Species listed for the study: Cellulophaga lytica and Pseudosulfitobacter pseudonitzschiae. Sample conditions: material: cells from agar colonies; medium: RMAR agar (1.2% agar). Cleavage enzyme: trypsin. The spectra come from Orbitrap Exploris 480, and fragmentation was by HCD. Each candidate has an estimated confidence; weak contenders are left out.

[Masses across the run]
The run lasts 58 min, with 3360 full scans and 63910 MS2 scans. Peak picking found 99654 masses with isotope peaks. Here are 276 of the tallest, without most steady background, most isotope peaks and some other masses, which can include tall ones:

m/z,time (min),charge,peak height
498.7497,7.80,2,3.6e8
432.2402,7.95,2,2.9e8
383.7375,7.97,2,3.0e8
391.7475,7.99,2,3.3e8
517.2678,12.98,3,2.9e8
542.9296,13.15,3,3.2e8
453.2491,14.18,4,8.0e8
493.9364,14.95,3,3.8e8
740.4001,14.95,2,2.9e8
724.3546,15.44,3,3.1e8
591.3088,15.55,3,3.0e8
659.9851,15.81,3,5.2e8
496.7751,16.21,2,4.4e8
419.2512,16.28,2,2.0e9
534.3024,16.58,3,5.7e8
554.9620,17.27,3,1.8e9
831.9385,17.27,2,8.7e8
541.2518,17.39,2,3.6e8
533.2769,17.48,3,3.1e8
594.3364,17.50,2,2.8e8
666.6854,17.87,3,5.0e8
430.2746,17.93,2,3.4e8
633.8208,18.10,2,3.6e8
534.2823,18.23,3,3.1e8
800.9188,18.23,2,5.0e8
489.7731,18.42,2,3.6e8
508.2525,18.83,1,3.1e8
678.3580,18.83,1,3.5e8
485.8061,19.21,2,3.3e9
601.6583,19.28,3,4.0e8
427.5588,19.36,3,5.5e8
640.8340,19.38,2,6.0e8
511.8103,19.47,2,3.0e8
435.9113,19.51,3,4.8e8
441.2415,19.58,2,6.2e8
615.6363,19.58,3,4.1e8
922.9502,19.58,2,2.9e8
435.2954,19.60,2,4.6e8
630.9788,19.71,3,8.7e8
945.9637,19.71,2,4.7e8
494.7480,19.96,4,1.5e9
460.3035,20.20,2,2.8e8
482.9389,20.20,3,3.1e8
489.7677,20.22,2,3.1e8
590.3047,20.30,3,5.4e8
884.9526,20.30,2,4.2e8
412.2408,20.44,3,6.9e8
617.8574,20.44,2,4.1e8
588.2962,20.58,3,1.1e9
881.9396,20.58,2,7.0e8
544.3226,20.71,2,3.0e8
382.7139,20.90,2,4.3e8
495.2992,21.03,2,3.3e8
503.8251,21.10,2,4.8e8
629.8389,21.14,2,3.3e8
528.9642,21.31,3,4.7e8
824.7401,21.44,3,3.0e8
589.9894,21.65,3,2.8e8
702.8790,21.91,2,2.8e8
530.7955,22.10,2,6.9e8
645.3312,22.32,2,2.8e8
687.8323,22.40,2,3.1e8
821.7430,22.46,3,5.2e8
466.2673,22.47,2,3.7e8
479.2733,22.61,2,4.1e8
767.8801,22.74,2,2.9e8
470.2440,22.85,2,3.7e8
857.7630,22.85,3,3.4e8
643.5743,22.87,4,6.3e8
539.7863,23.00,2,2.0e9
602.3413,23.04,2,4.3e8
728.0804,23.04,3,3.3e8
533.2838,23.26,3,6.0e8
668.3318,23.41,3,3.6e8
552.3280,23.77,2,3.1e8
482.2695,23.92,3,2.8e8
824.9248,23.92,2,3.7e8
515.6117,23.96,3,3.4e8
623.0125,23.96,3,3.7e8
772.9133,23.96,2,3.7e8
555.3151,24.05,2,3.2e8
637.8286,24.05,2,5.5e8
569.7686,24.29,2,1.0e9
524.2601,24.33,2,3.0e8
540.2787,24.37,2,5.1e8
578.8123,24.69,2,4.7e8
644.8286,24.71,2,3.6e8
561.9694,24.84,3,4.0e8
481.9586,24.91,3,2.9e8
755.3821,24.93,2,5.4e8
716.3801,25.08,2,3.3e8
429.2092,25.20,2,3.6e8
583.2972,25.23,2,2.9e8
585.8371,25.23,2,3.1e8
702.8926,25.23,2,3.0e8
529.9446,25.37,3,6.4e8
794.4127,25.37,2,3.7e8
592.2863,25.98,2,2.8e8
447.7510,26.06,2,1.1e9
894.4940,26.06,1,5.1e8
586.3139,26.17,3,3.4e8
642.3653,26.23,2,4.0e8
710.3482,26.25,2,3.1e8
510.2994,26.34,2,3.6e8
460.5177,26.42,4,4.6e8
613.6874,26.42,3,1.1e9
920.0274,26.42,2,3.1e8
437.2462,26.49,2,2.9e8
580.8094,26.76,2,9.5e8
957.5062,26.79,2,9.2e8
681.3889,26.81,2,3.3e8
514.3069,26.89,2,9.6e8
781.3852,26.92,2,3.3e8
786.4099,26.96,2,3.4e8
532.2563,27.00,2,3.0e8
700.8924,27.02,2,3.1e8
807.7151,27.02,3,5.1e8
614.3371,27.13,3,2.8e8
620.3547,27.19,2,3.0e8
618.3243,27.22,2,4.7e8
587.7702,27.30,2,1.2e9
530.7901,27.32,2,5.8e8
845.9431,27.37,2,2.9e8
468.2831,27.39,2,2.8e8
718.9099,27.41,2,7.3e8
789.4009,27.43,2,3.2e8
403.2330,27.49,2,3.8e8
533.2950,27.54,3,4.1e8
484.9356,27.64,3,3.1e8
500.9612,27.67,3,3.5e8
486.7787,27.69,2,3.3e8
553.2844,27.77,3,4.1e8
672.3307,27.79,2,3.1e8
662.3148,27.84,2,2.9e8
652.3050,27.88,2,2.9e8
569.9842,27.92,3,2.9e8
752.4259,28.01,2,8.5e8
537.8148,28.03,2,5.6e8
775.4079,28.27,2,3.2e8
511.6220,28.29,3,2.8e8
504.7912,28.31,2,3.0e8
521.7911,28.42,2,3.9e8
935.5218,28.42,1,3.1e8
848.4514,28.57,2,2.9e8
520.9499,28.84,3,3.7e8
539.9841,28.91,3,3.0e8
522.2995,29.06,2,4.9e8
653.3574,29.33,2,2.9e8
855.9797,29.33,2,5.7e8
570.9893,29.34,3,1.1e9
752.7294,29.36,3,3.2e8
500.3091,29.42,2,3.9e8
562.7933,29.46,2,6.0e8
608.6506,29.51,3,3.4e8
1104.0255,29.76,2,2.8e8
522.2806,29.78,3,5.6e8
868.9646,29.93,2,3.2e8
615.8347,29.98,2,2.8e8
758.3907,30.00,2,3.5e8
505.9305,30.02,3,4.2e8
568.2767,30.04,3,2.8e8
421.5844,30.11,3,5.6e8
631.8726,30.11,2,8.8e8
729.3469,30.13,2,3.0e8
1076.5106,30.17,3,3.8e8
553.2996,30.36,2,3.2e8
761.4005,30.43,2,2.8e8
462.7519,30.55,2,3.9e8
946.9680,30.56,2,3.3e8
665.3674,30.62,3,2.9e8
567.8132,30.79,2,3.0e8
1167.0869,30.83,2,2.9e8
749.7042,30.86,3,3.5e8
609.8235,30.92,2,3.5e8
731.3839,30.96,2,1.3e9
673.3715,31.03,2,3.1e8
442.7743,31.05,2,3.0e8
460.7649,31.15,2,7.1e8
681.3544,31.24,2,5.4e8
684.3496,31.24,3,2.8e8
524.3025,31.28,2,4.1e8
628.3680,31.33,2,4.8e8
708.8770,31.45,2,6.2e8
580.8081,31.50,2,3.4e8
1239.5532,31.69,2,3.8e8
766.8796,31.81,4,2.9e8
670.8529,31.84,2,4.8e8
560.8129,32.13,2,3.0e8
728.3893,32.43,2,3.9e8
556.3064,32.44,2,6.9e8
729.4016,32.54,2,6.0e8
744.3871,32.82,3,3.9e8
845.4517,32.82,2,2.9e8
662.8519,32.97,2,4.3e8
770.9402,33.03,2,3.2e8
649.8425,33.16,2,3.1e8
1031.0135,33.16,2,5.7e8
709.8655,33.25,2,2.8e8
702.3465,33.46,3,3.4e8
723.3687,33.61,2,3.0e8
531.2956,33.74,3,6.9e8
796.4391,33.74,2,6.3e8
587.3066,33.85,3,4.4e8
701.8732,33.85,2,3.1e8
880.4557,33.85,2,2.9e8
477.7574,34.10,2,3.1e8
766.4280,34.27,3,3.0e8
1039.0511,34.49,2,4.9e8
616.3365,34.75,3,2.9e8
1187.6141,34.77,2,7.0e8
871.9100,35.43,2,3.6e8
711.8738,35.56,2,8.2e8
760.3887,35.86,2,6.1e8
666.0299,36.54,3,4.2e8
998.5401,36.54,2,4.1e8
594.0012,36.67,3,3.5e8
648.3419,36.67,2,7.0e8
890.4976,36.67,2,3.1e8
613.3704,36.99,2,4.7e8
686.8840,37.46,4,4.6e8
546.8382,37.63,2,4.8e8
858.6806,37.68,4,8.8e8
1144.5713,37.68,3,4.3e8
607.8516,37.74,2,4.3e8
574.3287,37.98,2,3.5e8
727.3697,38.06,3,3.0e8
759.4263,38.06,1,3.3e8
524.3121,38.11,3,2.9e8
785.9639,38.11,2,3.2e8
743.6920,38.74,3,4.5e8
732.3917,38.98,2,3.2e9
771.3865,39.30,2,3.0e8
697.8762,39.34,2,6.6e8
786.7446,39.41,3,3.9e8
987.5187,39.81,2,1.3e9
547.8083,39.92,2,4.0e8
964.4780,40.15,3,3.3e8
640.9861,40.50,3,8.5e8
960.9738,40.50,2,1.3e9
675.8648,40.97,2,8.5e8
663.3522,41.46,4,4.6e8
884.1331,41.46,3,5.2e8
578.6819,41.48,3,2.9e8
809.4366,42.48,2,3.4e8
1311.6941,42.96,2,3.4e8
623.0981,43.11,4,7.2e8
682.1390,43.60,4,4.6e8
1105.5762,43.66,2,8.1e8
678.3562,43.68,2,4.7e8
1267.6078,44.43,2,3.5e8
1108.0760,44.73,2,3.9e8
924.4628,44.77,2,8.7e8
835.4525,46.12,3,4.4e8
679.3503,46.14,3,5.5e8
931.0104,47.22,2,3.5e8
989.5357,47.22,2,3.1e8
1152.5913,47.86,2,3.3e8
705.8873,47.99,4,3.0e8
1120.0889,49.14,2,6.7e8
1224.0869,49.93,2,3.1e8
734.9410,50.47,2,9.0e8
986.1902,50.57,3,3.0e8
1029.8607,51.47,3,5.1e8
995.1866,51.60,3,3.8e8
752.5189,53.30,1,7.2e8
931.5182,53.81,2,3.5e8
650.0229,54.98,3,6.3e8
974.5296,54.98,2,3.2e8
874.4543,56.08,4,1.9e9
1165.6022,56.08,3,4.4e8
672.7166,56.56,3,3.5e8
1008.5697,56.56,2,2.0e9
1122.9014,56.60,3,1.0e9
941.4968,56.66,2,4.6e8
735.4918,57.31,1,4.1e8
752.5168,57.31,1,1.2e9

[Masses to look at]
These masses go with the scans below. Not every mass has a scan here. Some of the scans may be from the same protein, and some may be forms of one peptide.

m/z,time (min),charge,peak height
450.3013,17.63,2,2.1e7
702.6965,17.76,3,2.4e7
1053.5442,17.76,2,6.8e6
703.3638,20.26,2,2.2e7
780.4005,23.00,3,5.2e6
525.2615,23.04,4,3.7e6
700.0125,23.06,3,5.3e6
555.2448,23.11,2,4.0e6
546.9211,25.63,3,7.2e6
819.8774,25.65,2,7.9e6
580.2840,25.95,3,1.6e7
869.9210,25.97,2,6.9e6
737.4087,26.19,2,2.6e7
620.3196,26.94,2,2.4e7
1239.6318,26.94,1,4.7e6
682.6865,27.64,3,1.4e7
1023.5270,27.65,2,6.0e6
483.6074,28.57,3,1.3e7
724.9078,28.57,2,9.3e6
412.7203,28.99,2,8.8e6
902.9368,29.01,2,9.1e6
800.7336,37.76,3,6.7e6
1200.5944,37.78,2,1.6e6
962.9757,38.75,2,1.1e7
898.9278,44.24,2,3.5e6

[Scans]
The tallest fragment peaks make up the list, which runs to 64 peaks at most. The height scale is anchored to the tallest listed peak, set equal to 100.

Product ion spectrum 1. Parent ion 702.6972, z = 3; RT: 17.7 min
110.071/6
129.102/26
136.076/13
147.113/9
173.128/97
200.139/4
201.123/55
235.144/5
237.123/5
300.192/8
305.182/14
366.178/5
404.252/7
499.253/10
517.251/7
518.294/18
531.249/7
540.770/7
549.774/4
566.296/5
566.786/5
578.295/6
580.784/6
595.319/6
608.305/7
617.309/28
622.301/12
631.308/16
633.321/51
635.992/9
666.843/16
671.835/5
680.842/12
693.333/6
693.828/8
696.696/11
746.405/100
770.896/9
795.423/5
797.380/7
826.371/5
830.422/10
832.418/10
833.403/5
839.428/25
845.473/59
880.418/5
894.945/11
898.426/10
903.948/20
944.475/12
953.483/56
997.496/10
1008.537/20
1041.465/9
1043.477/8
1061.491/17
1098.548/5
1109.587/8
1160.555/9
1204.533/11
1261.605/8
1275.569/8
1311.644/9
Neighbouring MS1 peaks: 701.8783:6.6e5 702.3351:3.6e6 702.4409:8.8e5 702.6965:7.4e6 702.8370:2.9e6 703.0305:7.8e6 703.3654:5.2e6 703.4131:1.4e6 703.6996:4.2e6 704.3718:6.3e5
Possible sequences:
- TVVEHTKSDTYVIDNVGTK - 99%
Protein: prolyl oligopeptidase (Celly_1179, F0RG41)
Peak identities:
  147.113 y1
  305.182 y3
  404.252 y4
  518.294 y5
  633.321 y6
  746.405 y7
  845.473 y8
  1008.537 y9
  1109.587 y10
  1311.644 y12
  770.896 y14 2+
  839.428 y15 2+
  903.948 y16 2+
  953.483 y17 2+
  635.992 y17 3+
  201.123 b2
  300.192 b3
  566.296 b5
  997.496 b9
  499.253 b9 2+
  1098.548 b10
  549.774 b10 2+
  1261.605 b11
  631.308 b11 2+
  680.842 b12 2+
  129.102 y1-H2O
  830.422 y15-H2O 2+
  894.945 y16-H2O 2+
  944.475 y17-H2O 2+
  540.770 b10-H2O 2+
  622.301 b11-H2O 2+
  671.835 b12-H2O 2+
  173.128 a2
  696.696 precursor-H2O 3+
  366.178 VEH internal
  110.071 Imm-H
  136.076 Imm-Y

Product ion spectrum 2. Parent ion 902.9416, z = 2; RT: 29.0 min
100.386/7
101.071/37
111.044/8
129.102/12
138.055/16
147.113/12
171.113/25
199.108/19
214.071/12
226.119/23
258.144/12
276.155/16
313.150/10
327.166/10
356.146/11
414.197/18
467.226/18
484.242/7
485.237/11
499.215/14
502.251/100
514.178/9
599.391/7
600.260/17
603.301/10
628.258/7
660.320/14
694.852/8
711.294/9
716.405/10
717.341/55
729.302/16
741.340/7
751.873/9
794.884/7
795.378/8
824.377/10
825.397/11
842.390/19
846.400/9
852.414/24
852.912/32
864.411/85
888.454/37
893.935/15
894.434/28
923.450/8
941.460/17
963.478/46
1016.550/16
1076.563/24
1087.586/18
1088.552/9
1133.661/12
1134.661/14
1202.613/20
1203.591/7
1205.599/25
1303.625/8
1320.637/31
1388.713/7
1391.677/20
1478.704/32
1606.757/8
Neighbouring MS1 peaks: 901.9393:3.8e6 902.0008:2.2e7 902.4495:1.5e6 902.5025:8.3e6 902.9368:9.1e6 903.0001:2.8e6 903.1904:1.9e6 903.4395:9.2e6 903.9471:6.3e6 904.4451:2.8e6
Possible sequences:
- TPQSADELVFGGTPEEK - 90%
Protein: prolyl oligopeptidase (Celly_1179, F0RG41)
Peak identities:
  147.113 y1
  276.155 y2
  502.251 y4
  603.301 y5
  660.320 y6
  717.341 y7
  864.411 y8
  963.478 y9
  1076.563 y10
  1205.599 y11
  1320.637 y12
  1391.677 y13
  1478.704 y14
  1606.757 y15
  852.414 y16 2+
  199.108 b2
  327.166 b3
  414.197 b4
  485.237 b5
  600.260 b6
  729.302 b7
  842.390 b8
  941.460 b9
  1303.625 b13
  129.102 y1-H2O
  258.144 y2-H2O
  484.242 y4-H2O
  846.400 y8-H2O
  794.884 y15-H2O 2+
  795.378 y15-NH3 2+
  467.226 b5-H2O
  711.294 b7-H2O
  824.377 b8-H2O
  923.450 b9-H2O
  171.113 a2
  893.935 precursor-H2O 2+
  894.434 precursor-NH3 2+
  226.119 PQ internal
  313.150 PQS internal
  356.146 PEE internal
  499.215 PQSAD internal
  628.258 PQSADE internal
  101.071 Imm-Q
  852.912 y16 2+ 13C

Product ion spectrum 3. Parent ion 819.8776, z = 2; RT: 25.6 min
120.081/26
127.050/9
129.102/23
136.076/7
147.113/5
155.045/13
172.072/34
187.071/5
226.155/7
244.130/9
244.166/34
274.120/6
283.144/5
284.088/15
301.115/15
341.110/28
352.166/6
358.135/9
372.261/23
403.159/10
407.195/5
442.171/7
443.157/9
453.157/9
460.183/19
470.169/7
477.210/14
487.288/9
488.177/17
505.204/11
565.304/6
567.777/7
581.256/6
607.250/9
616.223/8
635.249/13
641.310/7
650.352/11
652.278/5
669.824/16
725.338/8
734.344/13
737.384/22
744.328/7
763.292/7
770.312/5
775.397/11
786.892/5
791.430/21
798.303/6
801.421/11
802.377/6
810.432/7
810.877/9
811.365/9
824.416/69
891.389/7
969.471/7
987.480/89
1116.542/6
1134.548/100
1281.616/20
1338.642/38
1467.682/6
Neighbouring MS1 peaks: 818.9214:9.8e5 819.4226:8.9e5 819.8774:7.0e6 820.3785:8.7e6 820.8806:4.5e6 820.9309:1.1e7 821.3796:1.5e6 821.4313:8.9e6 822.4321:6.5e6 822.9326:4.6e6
Possible sequences:
- GNEGFFYSSYDKPK - 99%
Protein: prolyl oligopeptidase (Celly_1179, F0RG41)
Peak identities:
  147.113 y1
  244.166 y2
  372.261 y3
  487.288 y4
  650.352 y5
  737.384 y6
  824.416 y7
  987.480 y8
  1134.548 y9
  567.777 y9 2+
  1281.616 y10
  641.310 y10 2+
  1338.642 y11
  669.824 y11 2+
  1467.682 y12
  734.344 y12 2+
  172.072 b2
  301.115 b3
  358.135 b4
  505.204 b5
  652.278 b6
  129.102 y1-H2O
  226.155 y2-H2O
  969.471 y8-H2O
  1116.542 y9-H2O
  725.338 y12-H2O 2+
  155.045 b2-NH3
  284.088 b3-NH3
  341.110 b4-NH3
  488.177 b5-NH3
  635.249 b6-NH3
  798.303 b7-NH3
  477.210 a5
  810.877 precursor-H2O 2+
  811.365 precursor-NH3 2+
  187.071 EG internal
  244.130 DK internal
  352.166 GFF internal
  407.195 YDK internal
  120.081 Imm-F
  136.076 Imm-Y

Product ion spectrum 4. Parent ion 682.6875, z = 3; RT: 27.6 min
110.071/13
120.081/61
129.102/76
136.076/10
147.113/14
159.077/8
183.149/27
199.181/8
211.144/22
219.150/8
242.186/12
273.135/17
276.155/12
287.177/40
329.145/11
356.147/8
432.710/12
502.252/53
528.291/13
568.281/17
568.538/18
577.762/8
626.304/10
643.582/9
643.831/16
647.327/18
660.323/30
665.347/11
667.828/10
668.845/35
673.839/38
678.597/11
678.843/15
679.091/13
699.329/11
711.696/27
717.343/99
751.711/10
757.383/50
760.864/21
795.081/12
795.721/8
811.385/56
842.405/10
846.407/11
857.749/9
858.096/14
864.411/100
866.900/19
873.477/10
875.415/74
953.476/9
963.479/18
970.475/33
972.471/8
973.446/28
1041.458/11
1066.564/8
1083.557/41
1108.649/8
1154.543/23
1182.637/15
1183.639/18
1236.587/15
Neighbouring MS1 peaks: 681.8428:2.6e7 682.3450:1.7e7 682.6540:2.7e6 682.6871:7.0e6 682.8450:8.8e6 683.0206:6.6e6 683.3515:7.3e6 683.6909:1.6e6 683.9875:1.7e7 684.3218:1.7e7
Compared with scan 2, this peptide measures about 241.17 Da heavier. Shared peaks include that scan's y1, y2, y4, y6, y7, y8 and y9. Moved by the same mass: that scan's b7 to 970.475 (b9 here), b8 to 1083.557 (b10 here), b9 to 1182.637 (b11 here).
Possible sequences:
- LKTPQSADELVFGGTPEEK - 99%
Protein: prolyl oligopeptidase (Celly_1179, F0RG41)
Peak identities:
  147.113 y1
  276.155 y2
  502.252 y4
  660.323 y6
  717.343 y7
  864.411 y8
  432.710 y8 2+
  963.479 y9
  242.186 b2
  970.475 b9
  1083.557 b10
  1182.637 b11
  129.102 y1-H2O
  699.329 y7-H2O
  846.407 y8-H2O
  356.147 PEE internal
  120.081 Imm-F
  1183.639 b11 13C

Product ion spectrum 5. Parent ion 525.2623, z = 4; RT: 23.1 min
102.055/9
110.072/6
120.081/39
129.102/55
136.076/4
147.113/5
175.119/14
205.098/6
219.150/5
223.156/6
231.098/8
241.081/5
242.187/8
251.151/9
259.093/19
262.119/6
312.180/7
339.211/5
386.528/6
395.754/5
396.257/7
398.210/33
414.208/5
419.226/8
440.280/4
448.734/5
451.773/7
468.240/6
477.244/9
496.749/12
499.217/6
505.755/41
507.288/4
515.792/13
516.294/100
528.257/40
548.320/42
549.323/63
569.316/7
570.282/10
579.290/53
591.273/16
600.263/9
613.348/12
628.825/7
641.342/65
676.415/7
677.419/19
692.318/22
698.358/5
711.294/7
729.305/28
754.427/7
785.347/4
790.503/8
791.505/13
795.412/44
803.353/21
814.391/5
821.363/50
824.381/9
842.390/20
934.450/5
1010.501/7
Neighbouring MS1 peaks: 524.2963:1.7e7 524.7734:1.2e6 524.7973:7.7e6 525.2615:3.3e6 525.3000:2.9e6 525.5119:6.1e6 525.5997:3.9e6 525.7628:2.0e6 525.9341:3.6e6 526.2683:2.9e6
Relative to scan 2, this peptide measures about 293.15 Da heavier. Recurring here: scan 2's b6, b7 and b8. Moved by the same mass: scan 2's y2 to 569.316 (y4 here), y4 to 795.412 (y6 here), y7 to 1010.501 (y9 here).
Possible sequences:
- TPQSADELVFGGTPEEKHR - 99%
Protein: prolyl oligopeptidase (Celly_1179, F0RG41)
Peak identities:
  175.119 y1
  312.180 y2
  569.316 y4
  698.358 y5
  795.412 y6
  398.210 y6 2+
  448.734 y7 2+
  477.244 y8 2+
  1010.501 y9
  505.755 y9 2+
  579.290 y10 2+
  386.528 y10 3+
  628.825 y11 2+
  600.263 b6
  729.305 b7
  842.390 b8
  468.240 y8-H2O 2+
  496.749 y9-H2O 2+
  570.282 y10-H2O 2+
  711.294 b7-H2O
  824.381 b8-H2O
  814.391 a8
  262.119 FGG internal
  499.217 PQSAD internal
  102.055 Imm-E
  110.072 Imm-H
  120.081 Imm-F
Another precursor seems to contribute: HIYNLIETGDNGTK (3+), giving y1 147.113, b2 251.151, y4 419.226, b4 528.257, y6 591.273, b5 641.342, y7 692.318, b6 754.427, y8 821.363, y9 934.450

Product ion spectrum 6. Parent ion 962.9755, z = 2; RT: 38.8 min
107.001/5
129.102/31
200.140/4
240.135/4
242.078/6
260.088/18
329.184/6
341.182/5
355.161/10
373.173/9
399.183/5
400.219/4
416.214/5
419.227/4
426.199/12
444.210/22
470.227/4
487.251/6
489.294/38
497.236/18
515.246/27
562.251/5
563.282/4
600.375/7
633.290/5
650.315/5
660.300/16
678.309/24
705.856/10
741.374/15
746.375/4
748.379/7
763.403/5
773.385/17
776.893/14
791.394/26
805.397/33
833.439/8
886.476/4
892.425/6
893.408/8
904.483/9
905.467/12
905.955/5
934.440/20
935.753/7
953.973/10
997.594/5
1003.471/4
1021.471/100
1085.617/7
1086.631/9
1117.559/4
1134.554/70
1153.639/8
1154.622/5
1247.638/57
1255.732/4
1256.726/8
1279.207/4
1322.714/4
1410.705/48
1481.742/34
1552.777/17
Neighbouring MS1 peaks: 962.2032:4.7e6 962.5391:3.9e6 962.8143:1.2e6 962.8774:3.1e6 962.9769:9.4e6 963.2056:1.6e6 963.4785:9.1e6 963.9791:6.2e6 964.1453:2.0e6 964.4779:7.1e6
Possible sequences:
- DGSLAAYLISEGGSDWRK - 99%
Protein: prolyl oligopeptidase (Celly_1179, F0RG41)
Peak identities:
  489.294 y3
  748.379 y6
  805.397 y7
  934.440 y8
  1021.471 y9
  1134.554 y10
  1247.638 y11
  1410.705 y12
  705.856 y12 2+
  1481.742 y13
  741.374 y13 2+
  1552.777 y14
  776.893 y14 2+
  833.439 y15 2+
  905.467 y17 2+
  260.088 b3
  373.173 b4
  444.210 b5
  515.246 b6
  678.309 b7
  791.394 b8
  904.483 b9
  129.102 y1-H2O
  1003.471 y9-H2O
  242.078 b3-H2O
  355.161 b4-H2O
  426.199 b5-H2O
  497.236 b6-H2O
  660.300 b7-H2O
  773.385 b8-H2O
  886.476 b9-H2O
  416.214 a5
  487.251 a6
  650.315 a7
  763.403 a8
  953.973 precursor-H2O 2+
  419.227 LAAY internal
Another precursor seems to contribute: AKEGMFEVPKPLSTLGIGIDSLPDKIK (3+), giving b2 200.140, b3 329.184, y5 600.375, b8 892.425, y10 1085.617, y12 1255.732

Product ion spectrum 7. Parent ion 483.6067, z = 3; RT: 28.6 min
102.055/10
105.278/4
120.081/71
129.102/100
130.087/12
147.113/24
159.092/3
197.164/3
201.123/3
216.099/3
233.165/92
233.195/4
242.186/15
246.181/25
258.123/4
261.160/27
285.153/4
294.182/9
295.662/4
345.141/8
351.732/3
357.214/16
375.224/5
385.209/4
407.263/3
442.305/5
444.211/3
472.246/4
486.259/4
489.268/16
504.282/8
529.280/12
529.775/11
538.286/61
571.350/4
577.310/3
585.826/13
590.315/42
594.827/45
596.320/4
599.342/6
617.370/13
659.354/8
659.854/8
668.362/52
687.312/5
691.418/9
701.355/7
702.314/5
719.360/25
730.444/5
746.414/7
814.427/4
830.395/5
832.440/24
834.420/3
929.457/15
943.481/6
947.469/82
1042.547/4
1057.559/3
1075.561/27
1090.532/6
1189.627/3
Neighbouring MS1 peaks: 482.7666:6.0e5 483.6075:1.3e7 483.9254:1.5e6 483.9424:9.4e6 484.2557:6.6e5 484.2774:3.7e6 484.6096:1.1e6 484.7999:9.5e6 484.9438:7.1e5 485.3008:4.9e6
Possible sequences:
- LFLKDLETNEVK - 99%
Protein: prolyl oligopeptidase (Celly_1179, F0RG41)
Peak identities:
  147.113 y1
  246.181 y2
  375.224 y3
  489.268 y4
  590.315 y5
  295.662 y5 2+
  719.360 y6
  832.440 y7
  947.469 y8
  1075.561 y9
  538.286 y9 2+
  594.827 y10 2+
  668.362 y11 2+
  261.160 b2
  617.370 b5
  730.444 b6
  129.102 y1-H2O
  130.087 y1-NH3
  357.214 y3-H2O
  472.246 y4-NH3
  814.427 y7-H2O
  929.457 y8-H2O
  529.775 y9-NH3 2+
  585.826 y10-H2O 2+
  659.354 y11-H2O 2+
  659.854 y11-NH3 2+
  1057.559 b9-NH3
  529.280 b9-NH3 2+
  233.165 a2
  216.099 TN internal
  242.186 LK internal
  345.141 ETN internal
  444.211 TNEV internal
  486.259 KDLE internal
  504.282 FLKD internal
  102.055 Imm-E
  120.081 Imm-F

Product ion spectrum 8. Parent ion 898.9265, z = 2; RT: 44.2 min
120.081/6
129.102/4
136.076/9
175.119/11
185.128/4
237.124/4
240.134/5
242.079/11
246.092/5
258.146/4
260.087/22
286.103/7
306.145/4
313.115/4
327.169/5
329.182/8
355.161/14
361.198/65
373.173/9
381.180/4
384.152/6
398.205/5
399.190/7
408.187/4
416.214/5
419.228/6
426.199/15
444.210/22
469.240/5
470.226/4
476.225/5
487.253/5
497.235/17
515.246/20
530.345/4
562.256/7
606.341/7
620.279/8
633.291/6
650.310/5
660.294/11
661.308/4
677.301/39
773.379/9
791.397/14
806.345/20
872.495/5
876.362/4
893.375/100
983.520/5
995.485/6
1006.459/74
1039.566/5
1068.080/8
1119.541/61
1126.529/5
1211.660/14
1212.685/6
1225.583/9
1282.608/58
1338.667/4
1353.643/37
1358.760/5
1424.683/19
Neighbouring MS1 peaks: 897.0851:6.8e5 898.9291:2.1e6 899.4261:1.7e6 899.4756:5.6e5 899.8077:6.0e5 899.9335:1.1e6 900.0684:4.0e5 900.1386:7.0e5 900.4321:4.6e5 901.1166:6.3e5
Compared with scan 6, the neutral mass is about 128.10 Da lighter. The peaks in common include that scan's b3, b4, b5, b6 and b8. Moved by the same mass: scan 6's y3 to 361.198 (y2 here), y6 to 620.279 (y5 here), y7 to 677.301 (y6 here), y8 to 806.345 (y7 here), y9 to 893.375 (y8 here).
Possible sequences:
- DGSLAAYLISEGGSDWR - 99%
Protein: prolyl oligopeptidase (Celly_1179, F0RG41)
Peak identities:
  175.119 y1
  361.198 y2
  476.225 y3
  620.279 y5
  677.301 y6
  806.345 y7
  893.375 y8
  1006.459 y9
  1119.541 y10
  1282.608 y11
  1353.643 y12
  1424.683 y13
  260.087 b3
  373.173 b4
  444.210 b5
  515.246 b6
  791.397 b8
  633.291 y11-NH3 2+
  242.079 b3-H2O
  355.161 b4-H2O
  426.199 b5-H2O
  497.235 b6-H2O
  660.294 b7-H2O
  773.379 b8-H2O
  416.214 a5
  487.253 a6
  185.128 LA internal
  240.134 GSL-H2O internal
  258.146 GSL internal
  306.145 AAY internal
  329.182 GSLA internal
  419.228 LAAY internal
  136.076 Imm-Y

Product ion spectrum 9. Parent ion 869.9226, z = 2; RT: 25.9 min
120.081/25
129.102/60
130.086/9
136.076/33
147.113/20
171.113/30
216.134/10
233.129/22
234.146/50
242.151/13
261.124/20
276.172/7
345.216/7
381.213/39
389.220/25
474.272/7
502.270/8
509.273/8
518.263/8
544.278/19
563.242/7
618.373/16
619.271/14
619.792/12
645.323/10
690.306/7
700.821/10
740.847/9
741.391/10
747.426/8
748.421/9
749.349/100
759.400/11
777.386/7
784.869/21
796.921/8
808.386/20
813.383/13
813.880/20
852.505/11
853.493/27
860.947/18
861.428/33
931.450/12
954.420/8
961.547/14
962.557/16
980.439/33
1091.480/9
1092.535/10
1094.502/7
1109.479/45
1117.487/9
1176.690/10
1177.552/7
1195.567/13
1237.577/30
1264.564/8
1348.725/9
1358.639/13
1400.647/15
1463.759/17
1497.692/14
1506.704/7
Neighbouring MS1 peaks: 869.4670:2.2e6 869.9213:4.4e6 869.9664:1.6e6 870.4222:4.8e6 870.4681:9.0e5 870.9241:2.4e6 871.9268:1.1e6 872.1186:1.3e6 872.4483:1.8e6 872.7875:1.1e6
Possible sequences:
- LGAPYKEGDYTYFSK - 99%
Protein: prolyl oligopeptidase (Celly_1179, F0RG41)
Peak identities:
  147.113 y1
  234.146 y2
  381.213 y3
  544.278 y4
  645.323 y5
  808.386 y6
  980.439 y8
  1109.479 y9
  1237.577 y10
  1400.647 y11
  700.821 y11 2+
  1497.692 y12
  749.349 y12 2+
  784.869 y13 2+
  813.383 y14 2+
  171.113 b2
  242.151 b3
  502.270 b5
  759.400 b7
  931.450 b9
  1195.567 b11
  1358.639 b12
  129.102 y1-H2O
  130.086 y1-NH3
  216.134 y2-H2O
  1091.480 y9-H2O
  741.391 b7-H2O
  1177.552 b11-H2O
  474.272 a5
  233.129 PY-CO internal
  261.124 PY internal
  389.220 PYK internal
  518.263 PYKE internal
  690.306 PYKEGD internal
  120.081 Imm-F
  136.076 Imm-Y
  813.880 y14 2+ 13C

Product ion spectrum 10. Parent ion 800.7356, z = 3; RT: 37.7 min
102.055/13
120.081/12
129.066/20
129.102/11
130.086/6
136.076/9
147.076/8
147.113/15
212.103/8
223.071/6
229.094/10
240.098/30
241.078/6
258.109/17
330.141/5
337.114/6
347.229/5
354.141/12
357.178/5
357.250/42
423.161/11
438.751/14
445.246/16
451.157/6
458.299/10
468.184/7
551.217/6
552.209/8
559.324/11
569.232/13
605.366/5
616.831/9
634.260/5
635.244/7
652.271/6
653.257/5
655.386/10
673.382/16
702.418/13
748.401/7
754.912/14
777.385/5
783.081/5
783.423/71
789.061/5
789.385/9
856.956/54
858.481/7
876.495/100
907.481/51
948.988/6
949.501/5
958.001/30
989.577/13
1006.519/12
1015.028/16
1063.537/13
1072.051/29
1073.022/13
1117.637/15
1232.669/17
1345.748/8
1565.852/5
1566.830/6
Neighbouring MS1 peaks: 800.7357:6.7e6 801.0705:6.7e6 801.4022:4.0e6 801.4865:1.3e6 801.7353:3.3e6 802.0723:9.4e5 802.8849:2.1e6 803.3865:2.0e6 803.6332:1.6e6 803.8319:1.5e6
Possible sequences:
- EQNNTTFGYLDQIPFRESLK - 99%
Protein: prolyl oligopeptidase (Celly_1179, F0RG41)
Peak identities:
  147.113 y1
  347.229 y3
  876.495 y7
  438.751 y7 2+
  989.577 y8
  1117.637 y9
  559.324 y9 2+
  1232.669 y10
  616.831 y10 2+
  1345.748 y11
  673.382 y11 2+
  754.912 y12 2+
  1565.852 y13
  783.423 y13 2+
  856.956 y14 2+
  907.481 y15 2+
  958.001 y16 2+
  1015.028 y17 2+
  1072.051 y18 2+
  258.109 b2
  129.102 y1-H2O
  130.086 y1-NH3
  858.481 y7-H2O
  948.988 y16-H2O 2+
  949.501 y16-NH3 2+
  1006.519 y17-NH3 2+
  1063.537 y18-NH3 2+
  240.098 b2-H2O
  241.078 b2-NH3
  354.141 b3-H2O
  468.184 b4-H2O
  569.232 b5-H2O
  102.055 a1
  229.094 NN internal
  330.141 NNT internal
  357.178 LDQ internal
  120.081 Imm-F
  136.076 Imm-Y

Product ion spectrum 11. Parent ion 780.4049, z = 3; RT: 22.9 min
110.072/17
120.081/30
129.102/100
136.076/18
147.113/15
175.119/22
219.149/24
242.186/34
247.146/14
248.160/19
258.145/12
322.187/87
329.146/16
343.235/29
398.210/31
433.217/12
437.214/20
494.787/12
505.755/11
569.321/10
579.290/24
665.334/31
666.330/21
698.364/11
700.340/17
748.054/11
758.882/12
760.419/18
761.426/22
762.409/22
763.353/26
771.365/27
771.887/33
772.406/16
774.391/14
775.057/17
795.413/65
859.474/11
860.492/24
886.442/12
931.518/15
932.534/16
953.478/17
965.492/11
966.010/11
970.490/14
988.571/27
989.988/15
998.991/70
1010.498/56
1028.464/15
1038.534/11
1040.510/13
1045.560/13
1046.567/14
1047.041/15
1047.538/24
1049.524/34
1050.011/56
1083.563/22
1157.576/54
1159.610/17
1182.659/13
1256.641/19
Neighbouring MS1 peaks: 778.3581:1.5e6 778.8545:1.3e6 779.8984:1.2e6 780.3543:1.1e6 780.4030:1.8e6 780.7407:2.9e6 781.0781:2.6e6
Compared with scan 5, the neutral mass is about 241.17 Da heavier. Recurring here: scan 5's y1, y4, y5, y6, y6 2+, y9, y9 2+ and y10 2+. Moved by the same mass: scan 5's b7 to 970.490 (b9 here), b8 to 1083.563 (b10 here).
Possible sequences:
- LKTPQSADELVFGGTPEEKHR - 99%
Protein: prolyl oligopeptidase (Celly_1179, F0RG41)
Peak identities:
  175.119 y1
  569.321 y4
  698.364 y5
  795.413 y6
  398.210 y6 2+
  953.478 y8
  1010.498 y9
  505.755 y9 2+
  1157.576 y10
  579.290 y10 2+
  1256.641 y11
  886.442 y16 2+
  998.991 y18 2+
  666.330 y18 3+
  1049.524 y19 2+
  242.186 b2
  343.235 b3
  970.490 b9
  1083.563 b10
  1182.659 b11
  989.988 y18-H2O 2+
  1040.510 y19-H2O 2+
  774.391 precursor-H2O 3+
  219.149 VF-CO internal
  247.146 VF internal
  258.145 EK internal
  110.072 Imm-H
  120.081 Imm-F

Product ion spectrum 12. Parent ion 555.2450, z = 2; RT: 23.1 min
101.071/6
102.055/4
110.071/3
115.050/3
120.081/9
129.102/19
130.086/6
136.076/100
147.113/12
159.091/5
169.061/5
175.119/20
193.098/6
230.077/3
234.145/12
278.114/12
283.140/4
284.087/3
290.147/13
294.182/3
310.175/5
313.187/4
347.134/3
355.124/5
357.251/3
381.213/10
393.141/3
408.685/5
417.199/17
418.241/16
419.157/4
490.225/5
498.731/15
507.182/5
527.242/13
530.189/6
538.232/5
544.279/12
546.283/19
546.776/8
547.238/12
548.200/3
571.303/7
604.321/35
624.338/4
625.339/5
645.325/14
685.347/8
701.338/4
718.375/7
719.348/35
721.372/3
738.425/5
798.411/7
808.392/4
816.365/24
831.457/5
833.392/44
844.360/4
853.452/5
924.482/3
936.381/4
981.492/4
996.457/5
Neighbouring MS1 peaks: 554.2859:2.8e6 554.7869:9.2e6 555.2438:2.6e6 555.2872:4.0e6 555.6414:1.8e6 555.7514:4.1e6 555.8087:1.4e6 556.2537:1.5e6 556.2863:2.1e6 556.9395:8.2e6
Relative to scan 9, the neutral mass is about 629.36 Da lighter. Shared peaks include that scan's y1, y2, y3, y4, y5 and y6.
Possible sequences:
- EGDYTYFSK - 99%
Protein: prolyl oligopeptidase (Celly_1179, F0RG41)
Peak identities:
  147.113 y1
  234.145 y2
  381.213 y3
  544.279 y4
  645.325 y5
  808.392 y6
  129.102 y1-H2O
  130.086 y1-NH3
  169.061 b2-H2O
  284.087 b3-H2O
  548.200 b5-H2O
  102.055 a1
  120.081 Imm-F
  136.076 Imm-Y

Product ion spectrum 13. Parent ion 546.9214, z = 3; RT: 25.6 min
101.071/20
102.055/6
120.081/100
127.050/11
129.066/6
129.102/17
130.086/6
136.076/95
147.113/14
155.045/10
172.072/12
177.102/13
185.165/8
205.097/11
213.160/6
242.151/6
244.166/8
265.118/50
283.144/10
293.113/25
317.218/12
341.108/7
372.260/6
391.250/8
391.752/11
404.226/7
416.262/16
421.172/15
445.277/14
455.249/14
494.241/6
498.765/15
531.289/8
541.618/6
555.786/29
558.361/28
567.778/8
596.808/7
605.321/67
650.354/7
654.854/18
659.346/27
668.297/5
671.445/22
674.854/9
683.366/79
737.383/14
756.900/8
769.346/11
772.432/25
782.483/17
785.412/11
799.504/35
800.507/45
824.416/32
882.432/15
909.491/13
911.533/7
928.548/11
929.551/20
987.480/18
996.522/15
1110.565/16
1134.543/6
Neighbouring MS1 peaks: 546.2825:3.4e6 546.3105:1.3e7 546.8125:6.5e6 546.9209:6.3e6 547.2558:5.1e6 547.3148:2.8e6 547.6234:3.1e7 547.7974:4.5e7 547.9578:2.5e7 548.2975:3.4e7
Same neutral mass as scan 3, at another charge and at about the same time. Recurring here: scan 3's y2, y3, y5, y6, y7, y8, y9 and y9 2+.
Possible sequences:
- GNEGFFYSSYDKPK - 99%
Protein: prolyl oligopeptidase (Celly_1179, F0RG41)
Peak identities:
  147.113 y1
  244.166 y2
  372.260 y3
  650.354 y5
  737.383 y6
  824.416 y7
  987.480 y8
  494.241 y8 2+
  1134.543 y9
  567.778 y9 2+
  172.072 b2
  129.102 y1-H2O
  130.086 y1-NH3
  155.045 b2-NH3
  341.108 b4-NH3
  102.055 Imm-E
  120.081 Imm-F
  136.076 Imm-Y
Another precursor seems to contribute: YEQILQAVK (2+), giving b2 293.113, y3 317.218, b3 421.172, y4 445.277, y5 558.361, y6 671.445, y7 799.504, y8 928.548

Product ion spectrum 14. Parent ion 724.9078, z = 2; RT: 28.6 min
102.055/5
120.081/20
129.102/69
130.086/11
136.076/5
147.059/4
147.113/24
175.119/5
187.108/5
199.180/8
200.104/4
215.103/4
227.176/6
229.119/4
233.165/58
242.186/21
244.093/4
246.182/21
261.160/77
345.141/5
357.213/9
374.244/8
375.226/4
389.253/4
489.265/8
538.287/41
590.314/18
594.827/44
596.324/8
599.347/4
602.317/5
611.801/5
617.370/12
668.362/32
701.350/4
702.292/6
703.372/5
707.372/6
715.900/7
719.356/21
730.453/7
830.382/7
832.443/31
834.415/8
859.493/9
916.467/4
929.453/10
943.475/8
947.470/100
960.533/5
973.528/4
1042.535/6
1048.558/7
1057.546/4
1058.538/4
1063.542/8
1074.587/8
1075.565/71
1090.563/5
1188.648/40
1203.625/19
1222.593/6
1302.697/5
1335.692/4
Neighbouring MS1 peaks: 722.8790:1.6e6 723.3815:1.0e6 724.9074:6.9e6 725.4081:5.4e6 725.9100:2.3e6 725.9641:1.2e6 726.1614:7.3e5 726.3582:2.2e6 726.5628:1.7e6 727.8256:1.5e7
Same neutral mass as scan 7, at another charge and at about the same time. Shared peaks include scan 7's y5, y6, y7, y8, y9, y9 2+, y10 2+ and y11 2+.
Possible sequences:
- LFLKDLETNEVK - 99%
Protein: prolyl oligopeptidase (Celly_1179, F0RG41)
Peak identities:
  147.113 y1
  246.182 y2
  375.226 y3
  489.265 y4
  590.314 y5
  719.356 y6
  832.443 y7
  947.470 y8
  1075.565 y9
  538.287 y9 2+
  1188.648 y10
  594.827 y10 2+
  668.362 y11 2+
  261.160 b2
  374.244 b3
  617.370 b5
  730.453 b6
  859.493 b7
  960.533 b8
  1074.587 b9
  1203.625 b10
  602.317 b10 2+
  1302.697 b11
  129.102 y1-H2O
  130.086 y1-NH3
  357.213 y3-H2O
  701.350 y6-H2O
  929.453 y8-H2O
  1058.538 y9-NH3
  233.165 a2
  715.900 precursor-H2O 2+
  229.119 DL internal
  242.186 LK internal
  244.093 NE internal
  345.141 ETN internal
  389.253 FLK internal
  102.055 Imm-E
  120.081 Imm-F

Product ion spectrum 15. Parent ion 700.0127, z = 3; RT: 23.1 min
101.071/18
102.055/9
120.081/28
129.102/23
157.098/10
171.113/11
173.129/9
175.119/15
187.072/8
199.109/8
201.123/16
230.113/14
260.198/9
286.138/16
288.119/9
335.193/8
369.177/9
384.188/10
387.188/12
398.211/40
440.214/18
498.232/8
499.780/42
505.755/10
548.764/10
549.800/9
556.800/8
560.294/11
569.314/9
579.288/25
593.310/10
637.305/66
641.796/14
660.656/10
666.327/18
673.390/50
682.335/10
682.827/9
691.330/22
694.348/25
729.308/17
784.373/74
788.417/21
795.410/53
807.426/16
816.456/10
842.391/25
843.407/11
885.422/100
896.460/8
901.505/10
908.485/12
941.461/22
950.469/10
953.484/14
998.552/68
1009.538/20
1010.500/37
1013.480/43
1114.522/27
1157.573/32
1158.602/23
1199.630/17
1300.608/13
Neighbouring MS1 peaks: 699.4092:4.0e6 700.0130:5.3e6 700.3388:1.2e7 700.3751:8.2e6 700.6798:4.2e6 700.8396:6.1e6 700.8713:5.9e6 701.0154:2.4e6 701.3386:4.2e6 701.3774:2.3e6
Same neutral mass as scan 5, at another charge and at about the same time. Recurring here: that scan's b8, y1, y4, y6, y6 2+, y9, y9 2+ and y10 2+.
Possible sequences:
- TPQSADELVFGGTPEEKHR - 99%
Protein: prolyl oligopeptidase (Celly_1179, F0RG41)
Peak identities:
  175.119 y1
  569.314 y4
  795.410 y6
  398.211 y6 2+
  896.460 y7
  953.484 y8
  1010.500 y9
  505.755 y9 2+
  1157.573 y10
  579.288 y10 2+
  950.469 y17 2+
  666.327 y18 3+
  199.109 b2
  729.308 b7
  842.391 b8
  941.461 b9
  885.422 b17-NH3 2+
  171.113 a2
  369.177 EEK-H2O internal
  384.188 PQSA internal
  387.188 EEK internal
  101.071 Imm-Q
  102.055 Imm-E
  120.081 Imm-F
Another precursor seems to contribute: VTSNPLDPQITSK (2+), giving b2 201.123, y3 335.193, y6 673.390, y7 788.417, y8 901.505, y9 998.552, y11 1199.630

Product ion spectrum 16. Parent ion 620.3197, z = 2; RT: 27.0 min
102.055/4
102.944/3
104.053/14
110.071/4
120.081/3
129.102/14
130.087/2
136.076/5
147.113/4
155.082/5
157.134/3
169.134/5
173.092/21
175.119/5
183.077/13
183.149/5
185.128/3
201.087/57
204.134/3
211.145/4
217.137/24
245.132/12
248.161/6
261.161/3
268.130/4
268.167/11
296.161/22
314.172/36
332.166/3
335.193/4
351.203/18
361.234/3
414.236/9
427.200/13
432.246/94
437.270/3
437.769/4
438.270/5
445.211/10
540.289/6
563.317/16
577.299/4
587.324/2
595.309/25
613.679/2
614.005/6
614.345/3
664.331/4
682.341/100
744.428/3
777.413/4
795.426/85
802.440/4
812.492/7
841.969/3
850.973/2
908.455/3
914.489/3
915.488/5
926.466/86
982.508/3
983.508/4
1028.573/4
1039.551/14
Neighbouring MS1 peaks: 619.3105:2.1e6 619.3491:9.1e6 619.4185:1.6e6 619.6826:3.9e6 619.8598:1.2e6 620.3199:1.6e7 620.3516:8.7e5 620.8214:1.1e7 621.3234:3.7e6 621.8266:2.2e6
Possible sequences:
- EAIMISYPSTK - 99%
Protein: prolyl oligopeptidase (Celly_1179, F0RG41)
Peak identities:
  147.113 y1
  248.161 y2
  335.193 y3
  432.246 y4
  595.309 y5
  682.341 y6
  795.426 y7
  926.466 y8
  1039.551 y9
  201.087 b2
  314.172 b3
  445.211 b4
  129.102 y1-H2O
  130.087 y1-NH3
  414.236 y4-H2O
  577.299 y5-H2O
  664.331 y6-H2O
  777.413 y7-H2O
  908.455 y8-H2O
  183.077 b2-H2O
  296.161 b3-H2O
  427.200 b4-H2O
  540.289 b5-H2O
  102.055 a1
  173.092 a2
  157.134 AI-CO internal
  185.128 AI internal
  217.137 IM-CO internal
  245.132 IM internal
  332.166 MIS internal
  104.053 Imm-M
  136.076 Imm-Y

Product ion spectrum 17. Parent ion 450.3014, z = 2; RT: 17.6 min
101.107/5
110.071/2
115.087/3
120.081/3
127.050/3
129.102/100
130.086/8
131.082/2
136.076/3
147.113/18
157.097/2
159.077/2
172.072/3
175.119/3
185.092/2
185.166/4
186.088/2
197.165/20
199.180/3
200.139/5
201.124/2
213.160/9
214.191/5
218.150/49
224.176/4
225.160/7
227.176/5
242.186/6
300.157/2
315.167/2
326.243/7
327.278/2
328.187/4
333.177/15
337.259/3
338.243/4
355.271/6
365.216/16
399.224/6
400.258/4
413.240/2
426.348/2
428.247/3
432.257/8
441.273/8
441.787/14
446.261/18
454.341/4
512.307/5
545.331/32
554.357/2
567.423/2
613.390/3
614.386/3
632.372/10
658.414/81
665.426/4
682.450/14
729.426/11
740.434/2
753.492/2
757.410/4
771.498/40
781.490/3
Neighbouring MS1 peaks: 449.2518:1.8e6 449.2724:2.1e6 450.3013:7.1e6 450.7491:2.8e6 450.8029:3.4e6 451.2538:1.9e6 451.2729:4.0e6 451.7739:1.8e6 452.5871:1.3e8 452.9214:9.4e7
Possible sequences:
- KIIVLDAK - 99%
Protein: prolyl oligopeptidase (Celly_1179, F0RG41)
Peak identities:
  147.113 y1
  218.150 y2
  333.177 y3
  446.261 y4
  545.331 y5
  658.414 y6
  771.498 y7
  242.186 b2
  355.271 b3
  454.341 b4
  567.423 b5
  682.450 b6
  753.492 b7
  129.102 y1-H2O
  130.086 y1-NH3
  200.139 y2-H2O
  201.124 y2-NH3
  315.167 y3-H2O
  428.247 y4-H2O
  224.176 b2-H2O
  225.160 b2-NH3
  337.259 b3-H2O
  338.243 b3-NH3
  665.426 b6-NH3
  101.107 a1
  214.191 a2
  327.278 a3
  441.787 precursor-NH3 2+
  185.166 IV-CO internal
  199.180 II-CO internal
  213.160 IV internal
  227.176 II internal
  300.157 LDA internal
  326.243 IIV internal
  328.187 VLD internal
  399.224 VLDA internal
  441.273 IVLD internal

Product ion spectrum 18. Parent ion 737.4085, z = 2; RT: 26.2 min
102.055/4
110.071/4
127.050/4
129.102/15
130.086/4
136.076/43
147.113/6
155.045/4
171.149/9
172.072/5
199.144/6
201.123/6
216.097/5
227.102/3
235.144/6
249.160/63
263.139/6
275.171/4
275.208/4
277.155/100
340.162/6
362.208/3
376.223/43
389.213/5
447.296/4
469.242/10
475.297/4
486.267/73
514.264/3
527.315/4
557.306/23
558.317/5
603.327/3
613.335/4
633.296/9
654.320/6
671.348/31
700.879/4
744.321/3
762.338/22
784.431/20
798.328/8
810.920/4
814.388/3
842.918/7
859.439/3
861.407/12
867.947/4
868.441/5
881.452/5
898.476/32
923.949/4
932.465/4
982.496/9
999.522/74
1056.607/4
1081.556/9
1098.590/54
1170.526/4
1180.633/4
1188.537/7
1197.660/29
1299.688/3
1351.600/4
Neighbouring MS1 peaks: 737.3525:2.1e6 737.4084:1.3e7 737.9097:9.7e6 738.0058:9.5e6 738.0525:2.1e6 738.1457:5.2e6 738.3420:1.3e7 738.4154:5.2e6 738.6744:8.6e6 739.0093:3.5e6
Possible sequences:
- LYVVTNLNAPNQK - 99%
Protein: prolyl oligopeptidase (Celly_1179, F0RG41)
Peak identities:
  147.113 y1
  275.171 y2
  389.213 y3
  486.267 y4
  557.306 y5
  671.348 y6
  784.431 y7
  898.476 y8
  999.522 y9
  1098.590 y10
  1197.660 y11
  277.155 b2
  376.223 b3
  475.297 b4
  129.102 y1-H2O
  130.086 y1-NH3
  469.242 y4-NH3
  654.320 y6-NH3
  881.452 y8-NH3
  982.496 y9-NH3
  1081.556 y10-NH3
  1180.633 y11-NH3
  249.160 a2
  447.296 a4
  171.149 VV-CO internal
  199.144 VV internal
  201.123 VT internal
  216.097 TN internal
  235.144 YV-CO internal
  263.139 YV internal
  340.162 PNQ internal
  362.208 YVV internal
  136.076 Imm-Y
Another precursor seems to contribute: TTMPHFVTESGYVENENTR (3+), giving y5 633.296, y6 762.338, b7 814.388, y7 861.407, b11 1188.537, b12 1351.600

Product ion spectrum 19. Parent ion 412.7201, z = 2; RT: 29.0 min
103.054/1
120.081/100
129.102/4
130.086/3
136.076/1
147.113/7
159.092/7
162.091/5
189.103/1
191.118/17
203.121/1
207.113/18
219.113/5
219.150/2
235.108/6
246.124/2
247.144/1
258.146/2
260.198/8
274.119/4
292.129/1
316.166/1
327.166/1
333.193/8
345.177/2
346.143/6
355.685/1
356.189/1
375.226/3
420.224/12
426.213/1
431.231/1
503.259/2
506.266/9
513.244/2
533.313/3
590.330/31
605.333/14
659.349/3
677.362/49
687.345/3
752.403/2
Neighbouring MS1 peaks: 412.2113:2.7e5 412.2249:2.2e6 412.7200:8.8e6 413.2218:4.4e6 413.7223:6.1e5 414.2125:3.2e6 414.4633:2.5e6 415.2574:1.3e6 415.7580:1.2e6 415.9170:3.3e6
Possible sequences:
- FSGLSWK - 99%
Protein: prolyl oligopeptidase (Celly_1179, F0RG41)
Peak identities:
  147.113 y1
  333.193 y2
  420.224 y3
  533.313 y4
  590.330 y5
  677.362 y6
  235.108 b2
  292.129 b3
  129.102 y1-H2O
  130.086 y1-NH3
  316.166 y2-NH3
  659.349 y6-H2O
  274.119 b3-H2O
  207.113 a2
  258.146 SGL internal
  345.177 SGLS internal
  120.081 Imm-F
  159.092 Imm-W

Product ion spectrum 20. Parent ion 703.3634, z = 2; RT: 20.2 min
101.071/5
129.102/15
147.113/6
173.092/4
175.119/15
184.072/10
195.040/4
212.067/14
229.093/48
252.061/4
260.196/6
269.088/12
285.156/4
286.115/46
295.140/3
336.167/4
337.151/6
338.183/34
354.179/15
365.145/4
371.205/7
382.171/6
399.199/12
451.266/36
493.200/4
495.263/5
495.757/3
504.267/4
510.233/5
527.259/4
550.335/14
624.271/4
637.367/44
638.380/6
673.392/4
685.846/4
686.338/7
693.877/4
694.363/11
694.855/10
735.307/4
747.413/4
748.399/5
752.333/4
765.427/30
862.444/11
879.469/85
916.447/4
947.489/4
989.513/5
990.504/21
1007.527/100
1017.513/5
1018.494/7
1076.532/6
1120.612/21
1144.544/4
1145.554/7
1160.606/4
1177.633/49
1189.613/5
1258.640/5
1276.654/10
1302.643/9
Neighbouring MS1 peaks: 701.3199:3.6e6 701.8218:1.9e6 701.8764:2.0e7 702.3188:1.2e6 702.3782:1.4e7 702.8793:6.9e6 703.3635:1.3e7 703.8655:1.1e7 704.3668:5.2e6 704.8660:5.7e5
Possible sequences:
- NNGLQNQSVIYR - 99%
Protein: prolyl oligopeptidase (Celly_1179, F0RG41)
Peak identities:
  175.119 y1
  338.183 y2
  451.266 y3
  550.335 y4
  637.367 y5
  765.427 y6
  879.469 y7
  1007.527 y8
  504.267 y8 2+
  1120.612 y9
  1177.633 y10
  229.093 b2
  286.115 b3
  399.199 b4
  527.259 b5
  747.413 y6-H2O
  748.399 y6-NH3
  862.444 y7-NH3
  989.513 y8-H2O
  990.504 y8-NH3
  495.263 y8-H2O 2+
  495.757 y8-NH3 2+
  1160.606 y10-NH3
  212.067 b2-NH3
  269.088 b3-NH3
  382.171 b4-NH3
  510.233 b5-NH3
  624.271 b6-NH3
  752.333 b7-NH3
  371.205 a4
  694.363 precursor-H2O 2+
  694.855 precursor-NH3 2+
  285.156 NGL internal
  101.071 Imm-Q

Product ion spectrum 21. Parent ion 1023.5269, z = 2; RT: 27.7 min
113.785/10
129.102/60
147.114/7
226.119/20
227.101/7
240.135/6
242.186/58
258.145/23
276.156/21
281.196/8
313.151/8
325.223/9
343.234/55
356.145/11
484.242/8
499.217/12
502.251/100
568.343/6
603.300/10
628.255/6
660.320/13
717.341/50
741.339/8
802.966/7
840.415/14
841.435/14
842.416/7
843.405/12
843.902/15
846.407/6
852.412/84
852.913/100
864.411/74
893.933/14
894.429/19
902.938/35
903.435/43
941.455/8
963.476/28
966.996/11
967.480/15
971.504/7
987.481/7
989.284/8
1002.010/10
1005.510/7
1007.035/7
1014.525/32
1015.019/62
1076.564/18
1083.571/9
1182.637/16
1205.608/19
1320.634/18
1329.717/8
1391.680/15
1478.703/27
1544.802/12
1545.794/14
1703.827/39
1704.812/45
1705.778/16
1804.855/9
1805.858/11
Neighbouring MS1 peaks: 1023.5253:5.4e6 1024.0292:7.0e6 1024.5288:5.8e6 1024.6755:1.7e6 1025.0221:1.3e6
Same neutral mass as scan 4, in a different charge state and at about the same time. The peaks in common include scan 4's b11, y1, y2, y4, y6, y7, y8 and y9.
Possible sequences:
- LKTPQSADELVFGGTPEEK - 99%
Protein: prolyl oligopeptidase (Celly_1179, F0RG41)
Peak identities:
  147.114 y1
  276.156 y2
  502.251 y4
  603.300 y5
  660.320 y6
  717.341 y7
  864.411 y8
  963.476 y9
  1076.564 y10
  1205.608 y11
  1320.634 y12
  1391.680 y13
  1478.703 y14
  1703.827 y16
  852.412 y16 2+
  1804.855 y17
  902.938 y17 2+
  242.186 b2
  343.234 b3
  568.343 b5
  841.435 b8
  1083.571 b10
  1182.637 b11
  1329.717 b12
  1544.802 b15
  129.102 y1-H2O
  258.145 y2-H2O
  484.242 y4-H2O
  846.407 y8-H2O
  843.405 y16-H2O 2+
  843.902 y16-NH3 2+
  893.933 y17-H2O 2+
  894.429 y17-NH3 2+
  325.223 b3-H2O
  1014.525 precursor-H2O 2+
  1015.019 precursor-NH3 2+
  226.119 PQ internal
  227.101 PE internal
  313.151 PQS internal
  356.145 PEE internal
  499.217 PQSAD internal
  628.255 PQSADE internal
  852.913 y16 2+ 13C
  903.435 y17 2+ 13C
  1545.794 b15 13C
  1805.858 y17 13C

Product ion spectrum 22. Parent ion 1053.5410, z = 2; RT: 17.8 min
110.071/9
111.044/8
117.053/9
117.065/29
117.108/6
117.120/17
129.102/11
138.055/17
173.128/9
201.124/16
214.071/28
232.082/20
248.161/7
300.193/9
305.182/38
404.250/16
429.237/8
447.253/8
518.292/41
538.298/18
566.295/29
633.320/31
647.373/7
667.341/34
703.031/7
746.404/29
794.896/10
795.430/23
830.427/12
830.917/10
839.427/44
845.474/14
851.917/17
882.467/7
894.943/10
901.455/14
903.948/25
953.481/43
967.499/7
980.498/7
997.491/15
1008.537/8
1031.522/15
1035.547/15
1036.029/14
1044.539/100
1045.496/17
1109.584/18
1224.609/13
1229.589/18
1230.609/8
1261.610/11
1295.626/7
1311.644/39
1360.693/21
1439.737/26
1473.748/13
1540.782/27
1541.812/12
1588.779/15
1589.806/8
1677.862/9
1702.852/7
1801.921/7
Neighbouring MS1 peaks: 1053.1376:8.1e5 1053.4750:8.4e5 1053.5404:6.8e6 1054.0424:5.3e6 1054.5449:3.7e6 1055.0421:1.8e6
The same neutral mass as scan 1, in a different charge state and at about the same time. Shared peaks include that scan's y7, y8, y9, y10, y12, y15 2+, y16 2+ and y17 2+.
Possible sequences:
- TVVEHTKSDTYVIDNVGTK - 99%
Protein: prolyl oligopeptidase (Celly_1179, F0RG41)
Peak identities:
  248.161 y2
  305.182 y3
  404.250 y4
  518.292 y5
  633.320 y6
  746.404 y7
  845.474 y8
  1008.537 y9
  1109.584 y10
  1224.609 y11
  1311.644 y12
  1439.737 y13
  1540.782 y14
  1677.862 y15
  839.427 y15 2+
  903.948 y16 2+
  953.481 y17 2+
  201.124 b2
  300.193 b3
  429.237 b4
  566.295 b5
  667.341 b6
  795.430 b7
  882.467 b8
  997.491 b9
  1261.610 b11
  1473.748 b13
  1588.779 b14
  794.896 b14 2+
  851.917 b15 2+
  901.455 b16 2+
  980.498 b18 2+
  129.102 y1-H2O
  830.427 y15-H2O 2+
  830.917 y15-NH3 2+
  894.943 y16-H2O 2+
  173.128 a2
  538.298 a5
  1044.539 precursor-H2O 2+
  110.071 Imm-H

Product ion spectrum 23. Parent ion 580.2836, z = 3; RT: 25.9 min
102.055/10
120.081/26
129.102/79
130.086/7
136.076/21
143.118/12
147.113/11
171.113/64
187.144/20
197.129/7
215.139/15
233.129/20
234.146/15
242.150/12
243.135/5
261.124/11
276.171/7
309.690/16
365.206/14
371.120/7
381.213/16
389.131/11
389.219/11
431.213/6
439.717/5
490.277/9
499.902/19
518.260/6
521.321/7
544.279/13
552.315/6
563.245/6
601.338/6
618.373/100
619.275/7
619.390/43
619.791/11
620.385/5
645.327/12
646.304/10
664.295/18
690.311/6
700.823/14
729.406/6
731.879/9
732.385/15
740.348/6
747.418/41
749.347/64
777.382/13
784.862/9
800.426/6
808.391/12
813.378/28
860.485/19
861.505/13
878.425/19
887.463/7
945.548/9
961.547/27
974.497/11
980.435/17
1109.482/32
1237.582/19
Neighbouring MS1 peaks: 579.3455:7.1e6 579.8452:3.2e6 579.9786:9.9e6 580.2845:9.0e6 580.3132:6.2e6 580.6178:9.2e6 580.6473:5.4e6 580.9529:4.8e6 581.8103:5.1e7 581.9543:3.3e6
Same neutral mass as scan 9, in a different charge state and at about the same time. Recurring here: that scan's y6, y8, y9, y10, y11 2+, y12 2+, y13 2+ and y14 2+.
Possible sequences:
- LGAPYKEGDYTYFSK - 99%
Protein: prolyl oligopeptidase (Celly_1179, F0RG41)
Peak identities:
  147.113 y1
  234.146 y2
  381.213 y3
  544.279 y4
  645.327 y5
  808.391 y6
  980.435 y8
  1109.482 y9
  1237.582 y10
  700.823 y11 2+
  749.347 y12 2+
  499.902 y12 3+
  784.862 y13 2+
  813.378 y14 2+
  171.113 b2
  242.150 b3
  129.102 y1-H2O
  130.086 y1-NH3
  740.348 y12-H2O 2+
  143.118 a2
  389.219 PYK internal
  518.260 PYKE internal
  690.311 PYKEGD internal
  102.055 Imm-E
  120.081 Imm-F
  136.076 Imm-Y

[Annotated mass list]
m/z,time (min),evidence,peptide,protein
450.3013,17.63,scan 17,KIIVLDAK,prolyl oligopeptidase (F0RG41)
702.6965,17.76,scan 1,TVVEHTKSDTYVIDNVGTK,prolyl oligopeptidase (F0RG41)
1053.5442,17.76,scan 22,TVVEHTKSDTYVIDNVGTK,prolyl oligopeptidase (F0RG41)
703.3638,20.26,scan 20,NNGLQNQSVIYR,prolyl oligopeptidase (F0RG41)
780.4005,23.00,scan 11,LKTPQSADELVFGGTPEEKHR,prolyl oligopeptidase (F0RG41)
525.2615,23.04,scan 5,TPQSADELVFGGTPEEKHR,prolyl oligopeptidase (F0RG41)
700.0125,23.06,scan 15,TPQSADELVFGGTPEEKHR,prolyl oligopeptidase (F0RG41)
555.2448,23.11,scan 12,EGDYTYFSK,prolyl oligopeptidase (F0RG41)
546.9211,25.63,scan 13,GNEGFFYSSYDKPK,prolyl oligopeptidase (F0RG41)
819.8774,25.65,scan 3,GNEGFFYSSYDKPK,prolyl oligopeptidase (F0RG41)
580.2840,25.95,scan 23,LGAPYKEGDYTYFSK,prolyl oligopeptidase (F0RG41)
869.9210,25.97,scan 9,LGAPYKEGDYTYFSK,prolyl oligopeptidase (F0RG41)
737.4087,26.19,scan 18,LYVVTNLNAPNQK,prolyl oligopeptidase (F0RG41)
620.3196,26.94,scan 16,EAIMISYPSTK,prolyl oligopeptidase (F0RG41)
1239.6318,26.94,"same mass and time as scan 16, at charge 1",EAIMISYPSTK,prolyl oligopeptidase (F0RG41)
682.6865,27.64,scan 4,LKTPQSADELVFGGTPEEK,prolyl oligopeptidase (F0RG41)
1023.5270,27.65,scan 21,LKTPQSADELVFGGTPEEK,prolyl oligopeptidase (F0RG41)
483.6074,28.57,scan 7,LFLKDLETNEVK,prolyl oligopeptidase (F0RG41)
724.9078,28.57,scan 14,LFLKDLETNEVK,prolyl oligopeptidase (F0RG41)
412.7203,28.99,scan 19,FSGLSWK,prolyl oligopeptidase (F0RG41)
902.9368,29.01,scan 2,TPQSADELVFGGTPEEK,prolyl oligopeptidase (F0RG41)
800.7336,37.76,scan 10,EQNNTTFGYLDQIPFRESLK,prolyl oligopeptidase (F0RG41)
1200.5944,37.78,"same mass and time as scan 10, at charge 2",EQNNTTFGYLDQIPFRESLK,prolyl oligopeptidase (F0RG41)
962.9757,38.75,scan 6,DGSLAAYLISEGGSDWRK,prolyl oligopeptidase (F0RG41)
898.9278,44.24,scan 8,DGSLAAYLISEGGSDWR,prolyl oligopeptidase (F0RG41)

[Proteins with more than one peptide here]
- Scans 1, 2, 3, 4, 5, 6, 7, 8, 9, 10, 11, 12, 13, 14, 15, 16, 17, 18, 19, 20, 21, 22 and 23: 17 peptides of prolyl oligopeptidase (Celly_1179, F0RG41). These scans cover residues 24-34, 68-87, 99-125, 156-180, 194-214, 232-252 and 278-321 of its 715 residues.